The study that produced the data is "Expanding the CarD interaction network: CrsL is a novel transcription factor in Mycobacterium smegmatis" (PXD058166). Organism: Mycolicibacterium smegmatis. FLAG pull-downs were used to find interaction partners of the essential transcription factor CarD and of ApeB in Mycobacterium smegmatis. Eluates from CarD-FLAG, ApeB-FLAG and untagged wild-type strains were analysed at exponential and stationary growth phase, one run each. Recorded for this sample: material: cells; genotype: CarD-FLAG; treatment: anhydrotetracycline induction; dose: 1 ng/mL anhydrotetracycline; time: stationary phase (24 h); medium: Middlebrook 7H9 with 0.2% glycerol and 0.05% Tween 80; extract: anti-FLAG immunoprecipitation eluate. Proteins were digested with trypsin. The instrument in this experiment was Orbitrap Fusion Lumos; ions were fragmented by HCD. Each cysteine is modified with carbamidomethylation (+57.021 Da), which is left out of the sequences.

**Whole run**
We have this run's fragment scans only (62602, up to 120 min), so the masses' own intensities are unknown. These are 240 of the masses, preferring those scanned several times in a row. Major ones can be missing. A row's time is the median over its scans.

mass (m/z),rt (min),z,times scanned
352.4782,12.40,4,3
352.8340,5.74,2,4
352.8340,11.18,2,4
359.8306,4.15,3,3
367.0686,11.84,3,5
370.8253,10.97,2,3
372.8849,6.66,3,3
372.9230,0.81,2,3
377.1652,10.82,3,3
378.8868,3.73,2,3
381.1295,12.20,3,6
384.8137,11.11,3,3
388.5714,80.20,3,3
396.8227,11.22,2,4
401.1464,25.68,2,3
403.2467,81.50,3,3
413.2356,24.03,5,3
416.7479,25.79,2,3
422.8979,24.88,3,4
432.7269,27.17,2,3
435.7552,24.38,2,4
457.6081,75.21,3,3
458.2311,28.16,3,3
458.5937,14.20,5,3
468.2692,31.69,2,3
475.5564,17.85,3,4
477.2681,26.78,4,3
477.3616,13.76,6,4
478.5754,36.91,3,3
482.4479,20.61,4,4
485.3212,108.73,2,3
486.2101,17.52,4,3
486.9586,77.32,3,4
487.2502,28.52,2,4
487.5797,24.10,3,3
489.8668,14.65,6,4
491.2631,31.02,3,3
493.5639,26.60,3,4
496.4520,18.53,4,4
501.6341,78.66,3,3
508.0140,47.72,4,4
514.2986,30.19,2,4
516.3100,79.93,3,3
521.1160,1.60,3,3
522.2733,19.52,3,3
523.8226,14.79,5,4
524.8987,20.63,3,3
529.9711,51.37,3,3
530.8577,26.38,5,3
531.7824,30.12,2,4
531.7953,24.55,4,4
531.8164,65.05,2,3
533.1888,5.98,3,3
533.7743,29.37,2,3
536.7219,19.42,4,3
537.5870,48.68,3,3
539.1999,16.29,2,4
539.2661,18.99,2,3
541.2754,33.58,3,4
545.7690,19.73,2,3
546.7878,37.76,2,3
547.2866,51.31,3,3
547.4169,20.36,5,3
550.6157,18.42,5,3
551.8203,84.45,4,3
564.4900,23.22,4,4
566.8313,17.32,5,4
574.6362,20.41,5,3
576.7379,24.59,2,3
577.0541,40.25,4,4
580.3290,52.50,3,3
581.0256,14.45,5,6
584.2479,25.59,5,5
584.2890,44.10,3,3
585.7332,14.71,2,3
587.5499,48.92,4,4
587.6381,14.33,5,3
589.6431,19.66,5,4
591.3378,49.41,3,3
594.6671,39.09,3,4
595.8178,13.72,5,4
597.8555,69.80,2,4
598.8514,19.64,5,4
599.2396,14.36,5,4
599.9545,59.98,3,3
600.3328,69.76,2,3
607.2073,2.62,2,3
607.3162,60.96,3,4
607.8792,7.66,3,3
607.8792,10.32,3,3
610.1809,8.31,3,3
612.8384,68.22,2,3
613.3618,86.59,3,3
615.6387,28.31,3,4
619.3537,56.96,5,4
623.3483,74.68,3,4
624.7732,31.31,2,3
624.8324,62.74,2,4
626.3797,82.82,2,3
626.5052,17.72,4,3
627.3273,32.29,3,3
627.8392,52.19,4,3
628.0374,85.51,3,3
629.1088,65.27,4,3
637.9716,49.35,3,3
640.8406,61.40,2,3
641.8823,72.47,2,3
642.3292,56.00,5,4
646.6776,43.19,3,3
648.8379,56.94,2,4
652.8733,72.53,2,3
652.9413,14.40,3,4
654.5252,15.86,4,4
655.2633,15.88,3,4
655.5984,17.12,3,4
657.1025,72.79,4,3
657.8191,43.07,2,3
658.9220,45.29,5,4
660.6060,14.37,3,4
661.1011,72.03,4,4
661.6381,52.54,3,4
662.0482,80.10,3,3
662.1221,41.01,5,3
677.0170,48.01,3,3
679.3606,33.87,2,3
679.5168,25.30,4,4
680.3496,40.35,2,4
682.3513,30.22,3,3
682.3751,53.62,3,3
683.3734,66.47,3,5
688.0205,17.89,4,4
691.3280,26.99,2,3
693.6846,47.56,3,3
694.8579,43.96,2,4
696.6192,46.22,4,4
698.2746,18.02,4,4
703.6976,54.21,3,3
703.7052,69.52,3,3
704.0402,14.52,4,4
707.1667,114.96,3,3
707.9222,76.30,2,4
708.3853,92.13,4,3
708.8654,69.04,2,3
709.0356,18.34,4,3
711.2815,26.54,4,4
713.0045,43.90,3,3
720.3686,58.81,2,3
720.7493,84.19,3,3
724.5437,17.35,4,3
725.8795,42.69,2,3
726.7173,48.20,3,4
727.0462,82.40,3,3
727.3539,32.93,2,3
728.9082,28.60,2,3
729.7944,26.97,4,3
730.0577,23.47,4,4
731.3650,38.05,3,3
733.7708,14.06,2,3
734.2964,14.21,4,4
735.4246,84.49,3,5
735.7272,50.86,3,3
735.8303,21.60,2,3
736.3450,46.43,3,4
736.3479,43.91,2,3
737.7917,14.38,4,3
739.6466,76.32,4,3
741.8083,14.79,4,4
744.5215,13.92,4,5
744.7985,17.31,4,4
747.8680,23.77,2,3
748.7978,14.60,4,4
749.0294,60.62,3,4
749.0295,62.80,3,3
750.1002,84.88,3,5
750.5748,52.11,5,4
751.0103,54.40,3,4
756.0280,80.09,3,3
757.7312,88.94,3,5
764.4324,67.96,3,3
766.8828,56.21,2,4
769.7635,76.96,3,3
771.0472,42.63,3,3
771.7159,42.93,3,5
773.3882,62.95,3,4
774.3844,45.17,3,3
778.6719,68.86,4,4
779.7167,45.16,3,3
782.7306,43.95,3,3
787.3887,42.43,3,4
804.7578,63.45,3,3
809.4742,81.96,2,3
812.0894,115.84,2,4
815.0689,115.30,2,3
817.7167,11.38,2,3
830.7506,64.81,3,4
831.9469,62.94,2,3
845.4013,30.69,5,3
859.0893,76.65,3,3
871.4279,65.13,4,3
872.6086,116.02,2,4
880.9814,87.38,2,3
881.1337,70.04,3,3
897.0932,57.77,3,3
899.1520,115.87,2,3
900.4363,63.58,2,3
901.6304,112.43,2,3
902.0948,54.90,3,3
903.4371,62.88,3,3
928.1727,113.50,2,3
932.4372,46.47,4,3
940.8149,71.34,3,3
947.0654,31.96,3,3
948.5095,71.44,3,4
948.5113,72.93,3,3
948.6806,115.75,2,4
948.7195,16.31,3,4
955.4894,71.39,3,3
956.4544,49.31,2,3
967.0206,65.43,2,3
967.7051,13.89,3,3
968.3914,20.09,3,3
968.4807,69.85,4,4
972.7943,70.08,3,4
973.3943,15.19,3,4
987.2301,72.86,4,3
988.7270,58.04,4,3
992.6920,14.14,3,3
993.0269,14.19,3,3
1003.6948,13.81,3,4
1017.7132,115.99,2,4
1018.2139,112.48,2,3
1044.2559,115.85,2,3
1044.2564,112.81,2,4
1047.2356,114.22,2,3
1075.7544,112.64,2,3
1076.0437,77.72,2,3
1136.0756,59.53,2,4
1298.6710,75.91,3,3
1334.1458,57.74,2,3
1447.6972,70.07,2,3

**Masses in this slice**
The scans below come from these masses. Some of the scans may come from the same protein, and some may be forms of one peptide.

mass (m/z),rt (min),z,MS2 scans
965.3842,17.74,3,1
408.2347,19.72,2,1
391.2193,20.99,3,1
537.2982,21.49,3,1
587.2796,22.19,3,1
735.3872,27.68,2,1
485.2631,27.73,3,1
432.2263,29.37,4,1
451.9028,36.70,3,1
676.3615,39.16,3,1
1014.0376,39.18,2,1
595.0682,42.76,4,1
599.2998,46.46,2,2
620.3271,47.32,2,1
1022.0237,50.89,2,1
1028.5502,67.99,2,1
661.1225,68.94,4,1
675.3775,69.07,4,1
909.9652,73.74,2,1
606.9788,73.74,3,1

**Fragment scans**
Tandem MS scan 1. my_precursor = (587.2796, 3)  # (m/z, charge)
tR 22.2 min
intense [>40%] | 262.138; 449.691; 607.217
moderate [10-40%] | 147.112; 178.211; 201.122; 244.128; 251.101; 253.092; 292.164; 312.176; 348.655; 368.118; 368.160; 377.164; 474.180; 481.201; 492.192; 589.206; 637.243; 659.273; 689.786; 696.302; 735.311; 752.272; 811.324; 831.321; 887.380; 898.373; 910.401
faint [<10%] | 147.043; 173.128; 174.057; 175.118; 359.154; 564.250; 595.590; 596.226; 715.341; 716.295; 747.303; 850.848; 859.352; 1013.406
Top hit: VTTGQTYVVDPDGDHR
Conf.: probable, 90%
Source protein: Carbamoyl phosphate synthase small chain (carA, I7G8A7)
Assignments:
175.12 → y1
312.18 → y2
696.30 → y6
348.66 → y6(2+)
811.32 → y7
910.40 → y8
201.12 → b2
173.13 → a2

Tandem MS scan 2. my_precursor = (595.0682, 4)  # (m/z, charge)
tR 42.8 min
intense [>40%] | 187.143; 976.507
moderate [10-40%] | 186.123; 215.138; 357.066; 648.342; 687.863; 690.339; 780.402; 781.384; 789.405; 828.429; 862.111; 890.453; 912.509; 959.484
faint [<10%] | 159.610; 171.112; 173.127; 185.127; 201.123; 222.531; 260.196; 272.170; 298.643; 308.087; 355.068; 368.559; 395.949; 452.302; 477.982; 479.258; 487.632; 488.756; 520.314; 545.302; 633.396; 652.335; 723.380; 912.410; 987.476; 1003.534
Top hit: unknown

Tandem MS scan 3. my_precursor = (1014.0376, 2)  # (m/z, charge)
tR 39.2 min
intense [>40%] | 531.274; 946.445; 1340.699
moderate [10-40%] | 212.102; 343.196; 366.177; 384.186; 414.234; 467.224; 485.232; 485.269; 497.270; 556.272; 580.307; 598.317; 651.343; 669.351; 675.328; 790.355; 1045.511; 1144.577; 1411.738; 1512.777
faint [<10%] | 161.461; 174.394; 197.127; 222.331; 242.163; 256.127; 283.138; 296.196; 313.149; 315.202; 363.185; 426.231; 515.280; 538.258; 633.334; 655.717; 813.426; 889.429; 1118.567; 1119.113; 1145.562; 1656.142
Top hit: ASAIATTAPVVVGVDGSPASEK
Conf.: confident, 99%
Source protein: UspA domain protein (MSMEI_3854, I7G3Z3)
Assignments:
363.19 → y3
531.27 → y5
675.33 → y7
790.36 → y8
889.43 → y9
946.45 → y10
1045.51 → y11
1144.58 → y12
1340.70 → y14
1411.74 → y15
1512.78 → y16
343.20 → b4
414.23 → b5
515.28 → b6
212.10 → b3-H2O
497.27 → b6-H2O
598.32 → b7-H2O
669.35 → b8-H2O
315.20 → a4
197.13 → internal PV
256.13 → internal SPA
296.20 → internal PVV
313.15 → internal GSPA

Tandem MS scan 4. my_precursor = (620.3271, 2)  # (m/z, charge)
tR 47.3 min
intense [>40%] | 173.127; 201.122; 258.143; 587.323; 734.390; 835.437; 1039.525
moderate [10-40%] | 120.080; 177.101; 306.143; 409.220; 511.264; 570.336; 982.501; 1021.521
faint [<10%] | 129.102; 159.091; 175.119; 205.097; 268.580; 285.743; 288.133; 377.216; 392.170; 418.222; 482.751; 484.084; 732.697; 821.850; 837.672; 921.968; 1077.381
Top hit: SLGFTFGQNLR
Conf.: confident, 99%
Source protein: Glutamate permease (MSMEG_2726, A0QVX2)
Assignments:
175.12 → y1
587.32 → y5
734.39 → y6
835.44 → y7
418.22 → y7(2+)
982.50 → y8
1039.53 → y9
201.12 → b2
258.14 → b3
409.22 → y7-H2O(2+)
482.75 → y8-H2O(2+)
1021.52 → y9-H2O
511.26 → y9-H2O(2+)
173.13 → a2
177.10 → internal GF-CO
205.10 → internal GF
288.13 → internal GFT-H2O
306.14 → internal GFT
120.08 → Imm-F

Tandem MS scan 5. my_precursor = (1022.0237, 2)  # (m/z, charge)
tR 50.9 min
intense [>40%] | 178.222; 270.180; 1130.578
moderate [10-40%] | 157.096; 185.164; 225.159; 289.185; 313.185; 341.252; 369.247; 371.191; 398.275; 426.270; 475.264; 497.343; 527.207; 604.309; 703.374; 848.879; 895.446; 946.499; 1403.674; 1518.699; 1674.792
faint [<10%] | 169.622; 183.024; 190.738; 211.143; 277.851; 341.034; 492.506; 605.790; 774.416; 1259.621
Top hit: GVLVGVDGSEPSTAAVEWAAK
Conf.: confident, 99%
Source protein: UspA domain protein (MSMEI_3854, I7G3Z3)
Assignments:
289.19 → y3
475.26 → y4
604.31 → y5
703.37 → y6
774.42 → y7
946.50 → y9
1130.58 → y11
1259.62 → y12
1403.67 → y14
1518.70 → y15
1674.79 → y17
157.10 → b2
270.18 → b3
369.25 → b4
426.27 → b5
895.45 → b10-H2O
341.25 → a4
398.28 → a5
371.19 → internal VGVD

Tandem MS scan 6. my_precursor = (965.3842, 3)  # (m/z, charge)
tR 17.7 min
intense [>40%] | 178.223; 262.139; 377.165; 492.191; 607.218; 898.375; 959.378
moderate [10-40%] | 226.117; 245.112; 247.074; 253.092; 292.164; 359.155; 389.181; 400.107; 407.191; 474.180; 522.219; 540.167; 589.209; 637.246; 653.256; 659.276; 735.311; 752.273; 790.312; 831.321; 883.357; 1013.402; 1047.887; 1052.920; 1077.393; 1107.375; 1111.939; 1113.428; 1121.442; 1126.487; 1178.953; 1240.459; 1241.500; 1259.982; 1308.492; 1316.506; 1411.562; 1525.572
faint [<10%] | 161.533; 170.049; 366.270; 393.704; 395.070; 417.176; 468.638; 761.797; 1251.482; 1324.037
Top hit: unassigned

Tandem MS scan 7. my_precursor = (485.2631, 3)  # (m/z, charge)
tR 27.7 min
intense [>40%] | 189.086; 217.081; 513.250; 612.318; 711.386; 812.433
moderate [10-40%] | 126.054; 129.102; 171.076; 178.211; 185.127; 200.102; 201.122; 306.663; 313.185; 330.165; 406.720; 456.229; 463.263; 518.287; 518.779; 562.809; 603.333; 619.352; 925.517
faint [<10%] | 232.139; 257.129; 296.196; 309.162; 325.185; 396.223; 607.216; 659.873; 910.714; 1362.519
Top hit: SEIAQLTVVGSHGR
Conf.: confident, 99%
Source protein: UspA domain protein (MSMEI_3854, I7G3Z3)
Assignments:
232.14 → y2
456.23 → y4
513.25 → y5
257.13 → y5(2+)
612.32 → y6
306.66 → y6(2+)
711.39 → y7
812.43 → y8
406.72 → y8(2+)
925.52 → y9
463.26 → y9(2+)
562.81 → y11(2+)
619.35 → y12(2+)
217.08 → b2
330.17 → b3
518.29 → y10-H2O(2+)
518.78 → y10-NH3(2+)
189.09 → a2
185.13 → internal IA
200.10 → internal AQ
201.12 → internal TV
313.19 → internal IAQ

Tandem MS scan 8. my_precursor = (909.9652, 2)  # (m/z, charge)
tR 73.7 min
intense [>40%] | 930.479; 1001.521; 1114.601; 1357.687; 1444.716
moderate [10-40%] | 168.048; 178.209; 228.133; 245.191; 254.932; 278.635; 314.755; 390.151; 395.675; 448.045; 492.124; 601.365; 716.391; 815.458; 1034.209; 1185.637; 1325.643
Top hit: AGVFSGDALADVDALLER
Conf.: confident, 99%
Source protein: Carbamoyl phosphate synthase small chain (carA, I7G8A7)
Assignments:
601.37 → y5
716.39 → y6
815.46 → y7
930.48 → y8
1001.52 → y9
1114.60 → y10
1185.64 → y11
1357.69 → y13
1444.72 → y14
228.13 → b3

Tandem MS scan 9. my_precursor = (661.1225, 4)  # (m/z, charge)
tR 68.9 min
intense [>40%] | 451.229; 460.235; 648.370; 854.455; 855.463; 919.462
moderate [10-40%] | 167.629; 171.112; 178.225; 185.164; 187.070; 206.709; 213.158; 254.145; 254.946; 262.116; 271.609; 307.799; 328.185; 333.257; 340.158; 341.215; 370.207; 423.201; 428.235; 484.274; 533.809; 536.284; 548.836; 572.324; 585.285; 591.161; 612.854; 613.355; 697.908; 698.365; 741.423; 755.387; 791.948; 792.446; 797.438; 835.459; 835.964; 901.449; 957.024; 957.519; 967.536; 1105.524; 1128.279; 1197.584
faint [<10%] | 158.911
Top hit: GGFAGLLLGSVSTSVAEAAERPVVVVR
Conf.: probable, 90%
Source protein: UspA domain protein (MSMEI_3854, I7G3Z3)
Assignments:
612.85 → y11(2+)
648.37 → y12(2+)
697.91 → y13(2+)
741.42 → y14(2+)
791.95 → y15(2+)
835.46 → y16(2+)
957.02 → y19(2+)
262.12 → b3
855.46 → b10-H2O
613.36 → y11(2+) isotope
792.45 → y15(2+) isotope
835.96 → y16(2+) isotope
957.52 → y19(2+) isotope
Further peaks fit a co-eluting peptide: LVDIGEAVGIVAAQSIGEPGTQLTM(+15.99)R (4+, m/z 661.10): b2 213.16, b3 328.19, y3 423.20, y4 536.28, b7 698.37, b8 797.44, b9 854.46, y8 919.46, b10 967.54, y10 1105.52

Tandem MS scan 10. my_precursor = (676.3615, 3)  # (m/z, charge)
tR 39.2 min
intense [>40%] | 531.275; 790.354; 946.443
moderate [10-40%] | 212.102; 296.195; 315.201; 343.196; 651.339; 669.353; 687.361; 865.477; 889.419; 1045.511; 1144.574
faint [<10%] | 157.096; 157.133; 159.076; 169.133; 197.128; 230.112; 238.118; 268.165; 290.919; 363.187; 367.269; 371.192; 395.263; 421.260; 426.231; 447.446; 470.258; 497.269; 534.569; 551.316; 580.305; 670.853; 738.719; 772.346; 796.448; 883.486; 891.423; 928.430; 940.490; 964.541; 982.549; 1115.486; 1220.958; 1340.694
The same neutral mass as scan 3, in a different charge state and at about the same time. Recurring here: scan 3's y3, y5, y8, y9, y10, y11, y12 and y14.
Top hit: ASAIATTAPVVVGVDGSPASEK
Conf.: confident, 99%
Source protein: UspA domain protein (MSMEI_3854, I7G3Z3)
Assignments:
363.19 → y3
531.28 → y5
790.35 → y8
889.42 → y9
946.44 → y10
1045.51 → y11
1144.57 → y12
1340.69 → y14
670.85 → y14(2+)
159.08 → b2
230.11 → b3
343.20 → b4
687.36 → b8
883.49 → b10
982.55 → b11
772.35 → y8-H2O
928.43 → y10-H2O
212.10 → b3-H2O
497.27 → b6-H2O
669.35 → b8-H2O
865.48 → b10-H2O
964.54 → b11-H2O
315.20 → a4
157.10 → internal VG
169.13 → internal PV-CO
197.13 → internal PV
268.17 → internal APV
296.20 → internal PVV
371.19 → internal TTAP
395.26 → internal PVVV

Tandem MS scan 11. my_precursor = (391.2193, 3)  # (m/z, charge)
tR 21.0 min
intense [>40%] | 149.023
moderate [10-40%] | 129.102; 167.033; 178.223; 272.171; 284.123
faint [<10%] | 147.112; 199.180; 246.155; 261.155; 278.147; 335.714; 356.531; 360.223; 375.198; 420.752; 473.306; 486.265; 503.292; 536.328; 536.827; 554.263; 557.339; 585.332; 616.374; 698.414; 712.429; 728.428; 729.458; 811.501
Top hit: NAEQLLKEAR
Conf.: probable, 90%
Source protein: UspA domain protein (MSMEI_3854, I7G3Z3)
Assignments:
246.16 → y2
375.20 → y3
503.29 → y4
616.37 → y5
729.46 → y6
486.27 → y4-NH3
712.43 → y6-NH3
420.75 → y7-NH3(2+)

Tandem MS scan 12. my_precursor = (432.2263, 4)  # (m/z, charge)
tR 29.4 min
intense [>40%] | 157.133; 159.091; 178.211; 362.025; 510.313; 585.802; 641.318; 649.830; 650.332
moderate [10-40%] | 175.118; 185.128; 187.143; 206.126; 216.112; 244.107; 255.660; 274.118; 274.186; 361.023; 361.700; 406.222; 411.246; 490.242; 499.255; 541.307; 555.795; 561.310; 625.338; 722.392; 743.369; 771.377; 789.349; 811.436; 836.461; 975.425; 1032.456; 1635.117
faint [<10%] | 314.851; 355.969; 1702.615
Top hit: LAGWQERYPDVHVR
Conf.: confident, 99%
Source protein: UspA domain protein (MSMEI_3854, I7G3Z3)
Assignments:
175.12 → y1
274.19 → y2
411.25 → y3
206.13 → y3(2+)
510.31 → y4
255.66 → y4(2+)
625.34 → y5
722.39 → y6
361.70 → y6(2+)
585.80 → y9(2+)
649.83 → y10(2+)
771.38 → y12(2+)
185.13 → b2
641.32 → y10-NH3(2+)
157.13 → a2
216.11 → internal GW-CO
244.11 → internal GW
159.09 → Imm-W
650.33 → y10(2+) isotope

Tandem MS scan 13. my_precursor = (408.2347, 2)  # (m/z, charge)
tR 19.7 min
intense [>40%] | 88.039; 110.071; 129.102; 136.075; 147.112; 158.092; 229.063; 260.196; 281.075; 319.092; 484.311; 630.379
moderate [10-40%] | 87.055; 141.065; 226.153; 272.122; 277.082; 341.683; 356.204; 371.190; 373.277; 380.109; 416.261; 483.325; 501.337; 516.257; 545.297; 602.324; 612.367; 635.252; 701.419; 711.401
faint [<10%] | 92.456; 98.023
Relative to scan 11, the neutral mass is about 356.18 Da lighter. Shifted by that mass: scan 11's y4 to 147.11 (y1 here), y5 to 260.20 (y2 here), y6 to 373.28 (y3 here).
Top hit: NAEQLLK
Conf.: confident, 99%
Source protein: UspA domain protein (MSMEI_3854, I7G3Z3)
Assignments:
147.11 → y1
260.20 → y2
373.28 → y3
501.34 → y4
630.38 → y5
701.42 → y6
129.10 → y1-H2O
483.33 → y4-H2O
484.31 → y4-NH3
612.37 → y5-H2O
87.06 → a1
158.09 → a2
371.19 → internal EQL

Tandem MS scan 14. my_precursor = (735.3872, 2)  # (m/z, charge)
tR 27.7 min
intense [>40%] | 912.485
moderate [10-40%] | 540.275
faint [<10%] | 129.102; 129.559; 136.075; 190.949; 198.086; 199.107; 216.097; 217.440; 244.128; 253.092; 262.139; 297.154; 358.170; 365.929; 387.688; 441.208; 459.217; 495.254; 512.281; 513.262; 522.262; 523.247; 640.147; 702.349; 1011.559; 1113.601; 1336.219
Top hit: SGVNTVPLGQAEAAR
Conf.: probable, 90%
Source protein: Glutamate permease (MSMEG_2726, A0QVX2)
Assignments:
702.35 → y7
912.49 → y9
1011.56 → y10
244.13 → b3
358.17 → b4
459.22 → b5
441.21 → b5-H2O
540.28 → b6-H2O
198.09 → internal NT-H2O
216.10 → internal NT

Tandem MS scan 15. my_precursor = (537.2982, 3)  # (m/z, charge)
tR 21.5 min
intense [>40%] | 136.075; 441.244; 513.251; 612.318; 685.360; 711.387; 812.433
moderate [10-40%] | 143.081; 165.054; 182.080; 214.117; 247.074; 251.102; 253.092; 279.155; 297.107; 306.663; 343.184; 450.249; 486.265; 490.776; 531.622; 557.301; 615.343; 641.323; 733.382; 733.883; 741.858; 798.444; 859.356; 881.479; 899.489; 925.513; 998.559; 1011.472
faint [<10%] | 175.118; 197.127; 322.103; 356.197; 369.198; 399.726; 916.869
Against scan 7, the neutral mass is about 156.11 Da heavier. Recurring here: scan 7's y5, y6, y6(2+), y7, y8 and y9. Shifted by that mass: scan 7's b3 to 486.27 (b4 here).
Top hit: RSEIAQLTVVGSHGR
Conf.: confident, 99%
Source protein: UspA domain protein (MSMEI_3854, I7G3Z3)
Assignments:
175.12 → y1
369.20 → y3
513.25 → y5
612.32 → y6
306.66 → y6(2+)
711.39 → y7
356.20 → y7(2+)
812.43 → y8
925.51 → y9
486.27 → b4
557.30 → b5
279.16 → b5(2+)
685.36 → b6
343.18 → b6(2+)
798.44 → b7
399.73 → b7(2+)
899.49 → b8
450.25 → b8(2+)
998.56 → b9
881.48 → b8-H2O
441.24 → b8-H2O(2+)
490.78 → b9-H2O(2+)
531.62 → p-NH3(3+)

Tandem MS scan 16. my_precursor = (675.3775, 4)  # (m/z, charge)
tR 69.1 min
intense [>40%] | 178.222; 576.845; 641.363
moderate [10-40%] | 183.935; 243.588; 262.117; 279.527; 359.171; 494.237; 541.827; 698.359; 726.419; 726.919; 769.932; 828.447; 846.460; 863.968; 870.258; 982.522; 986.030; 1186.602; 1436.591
Relative to scan 9, this peptide measures about 57.02 Da heavier. Shared peaks include that scan's b3. Shifted by that mass, divided by the ion's charge: that scan's y11(2+) to 641.36 (y12(2+) here), y13(2+) to 726.42 (y14(2+) here), y14(2+) to 769.93 (y15(2+) here), y16(2+) to 863.97 (y17(2+) here).
Top hit: GGFAGLLLGSVSTSVAEAAERPVVVVRG
Conf.: possible, 60%
Source protein: UspA domain protein (MSMEI_3854, I7G3Z3), if the peptide is right
Assignments:
576.85 → y11(2+)
641.36 → y12(2+)
726.42 → y14(2+)
769.93 → y15(2+)
863.97 → y17(2+)
262.12 → b3
726.92 → y14(2+) isotope

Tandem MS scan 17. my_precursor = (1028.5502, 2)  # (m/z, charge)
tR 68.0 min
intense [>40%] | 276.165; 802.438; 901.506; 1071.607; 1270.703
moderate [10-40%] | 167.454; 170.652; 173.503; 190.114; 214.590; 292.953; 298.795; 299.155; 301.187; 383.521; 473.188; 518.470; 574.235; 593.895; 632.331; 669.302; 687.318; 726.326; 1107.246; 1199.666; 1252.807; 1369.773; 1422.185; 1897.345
Top hit: TLDDELVAQGIVGIAGIDTR
Conf.: probable, 90%
Source protein: Carbamoyl phosphate synthase small chain (carA, I7G8A7)
Assignments:
276.17 → y2
632.33 → y6
802.44 → y8
901.51 → y9
1071.61 → y11
1199.67 → y12
1270.70 → y13
1369.77 → y14
574.24 → b5
687.32 → b6
669.30 → b6-H2O
473.19 → internal LDDE

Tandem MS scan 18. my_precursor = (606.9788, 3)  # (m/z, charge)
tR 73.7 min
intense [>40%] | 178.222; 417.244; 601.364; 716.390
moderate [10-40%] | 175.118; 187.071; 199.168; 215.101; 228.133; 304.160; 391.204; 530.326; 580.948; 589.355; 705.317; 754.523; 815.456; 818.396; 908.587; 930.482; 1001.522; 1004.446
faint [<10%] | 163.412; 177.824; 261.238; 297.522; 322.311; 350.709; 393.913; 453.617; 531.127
Same neutral mass as scan 8, at another charge and at about the same time. Recurring here: scan 8's b3, y5, y6, y7, y8 and y9.
Top hit: AGVFSGDALADVDALLER
Conf.: confident, 99%
Source protein: Carbamoyl phosphate synthase small chain (carA, I7G8A7)
Assignments:
175.12 → y1
304.16 → y2
417.24 → y3
530.33 → y4
601.36 → y5
716.39 → y6
815.46 → y7
930.48 → y8
1001.52 → y9
228.13 → b3
705.32 → b8
818.40 → b9
187.07 → internal DA
215.10 → internal DV

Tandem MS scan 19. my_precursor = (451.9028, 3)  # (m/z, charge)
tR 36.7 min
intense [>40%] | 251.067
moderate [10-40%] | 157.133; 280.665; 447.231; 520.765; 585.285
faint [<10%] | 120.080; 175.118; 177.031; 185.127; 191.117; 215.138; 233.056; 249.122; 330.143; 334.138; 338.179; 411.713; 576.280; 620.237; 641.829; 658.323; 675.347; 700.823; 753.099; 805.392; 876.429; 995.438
Top hit: ALEFAFDAASRR
Conf.: confident, 99%
Source protein: UspA domain protein (MSMEI_3854, I7G3Z3)
Assignments:
175.12 → y1
280.67 → y5(2+)
675.35 → y6
338.18 → y6(2+)
411.71 → y7(2+)
447.23 → y8(2+)
520.77 → y9(2+)
585.29 → y10(2+)
641.83 → y11(2+)
185.13 → b2
658.32 → y6-NH3
805.39 → y7-NH3
876.43 → y8-NH3
576.28 → y10-H2O(2+)
157.13 → a2
334.14 → internal AFD
120.08 → Imm-F

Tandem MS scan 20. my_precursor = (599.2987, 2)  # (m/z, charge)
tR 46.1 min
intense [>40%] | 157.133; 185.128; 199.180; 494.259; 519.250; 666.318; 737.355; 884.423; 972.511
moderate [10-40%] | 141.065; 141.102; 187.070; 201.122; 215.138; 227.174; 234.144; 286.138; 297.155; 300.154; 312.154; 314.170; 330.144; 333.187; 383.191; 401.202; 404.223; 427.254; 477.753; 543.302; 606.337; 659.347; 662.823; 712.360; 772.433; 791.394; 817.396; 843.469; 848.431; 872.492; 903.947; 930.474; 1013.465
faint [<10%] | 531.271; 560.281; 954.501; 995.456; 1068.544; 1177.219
Top hit: ALEFAFDAASR
Conf.: confident, 99%
Source protein: UspA domain protein (MSMEI_3854, I7G3Z3)
Assignments:
333.19 → y3
404.22 → y4
519.25 → y5
666.32 → y6
737.36 → y7
884.42 → y8
1013.47 → y9
185.13 → b2
314.17 → b3
995.46 → y9-H2O
157.13 → a2
Further peaks fit a co-eluting peptide: ADLTPAQISAVDAAHIWHPYSK (4+, m/z 598.56): b2 187.07, y2 234.14, b3 300.15, b4 401.20, y4 494.26, y6 817.40, y7 930.47

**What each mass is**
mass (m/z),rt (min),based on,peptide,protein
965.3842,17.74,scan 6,unknown,-
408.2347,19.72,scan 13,NAEQLLK,UspA domain protein (I7G3Z3)
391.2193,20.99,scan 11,NAEQLLKEAR,UspA domain protein (I7G3Z3)
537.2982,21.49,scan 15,RSEIAQLTVVGSHGR,UspA domain protein (I7G3Z3)
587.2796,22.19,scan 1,VTTGQTYVVDPDGDHR,carA
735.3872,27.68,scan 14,SGVNTVPLGQAEAAR,Glutamate permease (A0QVX2)
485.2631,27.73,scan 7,SEIAQLTVVGSHGR,UspA domain protein (I7G3Z3)
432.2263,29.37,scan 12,LAGWQERYPDVHVR,UspA domain protein (I7G3Z3)
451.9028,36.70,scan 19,ALEFAFDAASRR,UspA domain protein (I7G3Z3)
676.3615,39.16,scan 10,ASAIATTAPVVVGVDGSPASEK,UspA domain protein (I7G3Z3)
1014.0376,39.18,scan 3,ASAIATTAPVVVGVDGSPASEK,UspA domain protein (I7G3Z3)
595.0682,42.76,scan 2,unknown,-
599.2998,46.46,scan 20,ALEFAFDAASR,UspA domain protein (I7G3Z3)
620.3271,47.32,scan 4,SLGFTFGQNLR,Glutamate permease (A0QVX2)
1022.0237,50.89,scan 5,GVLVGVDGSEPSTAAVEWAAK,UspA domain protein (I7G3Z3)
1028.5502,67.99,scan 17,TLDDELVAQGIVGIAGIDTR,carA
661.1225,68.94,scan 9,GGFAGLLLGSVSTSVAEAAERPVVVVR,UspA domain protein (I7G3Z3)
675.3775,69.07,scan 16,GGFAGLLLGSVSTSVAEAAERPVVVVRG (uncertain),"UspA domain protein (I7G3Z3), if the peptide is right"
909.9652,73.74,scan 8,AGVFSGDALADVDALLER,carA
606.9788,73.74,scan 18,AGVFSGDALADVDALLER,carA

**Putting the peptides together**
- Scans 1, 8, 17 and 18: 3 peptides of Carbamoyl phosphate synthase small chain (carA, I7G8A7). These scans cover residues 106-125, 139-156 and 172-187 of its 382 residues.
- Scans 3, 5, 7, 9, 10, 11, 12, 13, 15, 19 and 20: 10 peptides of UspA domain protein (MSMEI_3854, I7G3Z3). These scans cover residues 9-29, 69-78, 155-188, 226-239 and 254-295 of its 296 residues. Scan 16 may belong here too.
- Scans 4 and 14: 2 peptides of Glutamate permease (MSMEG_2726, A0QVX2). These scans cover residues 117-142 of its 226 residues.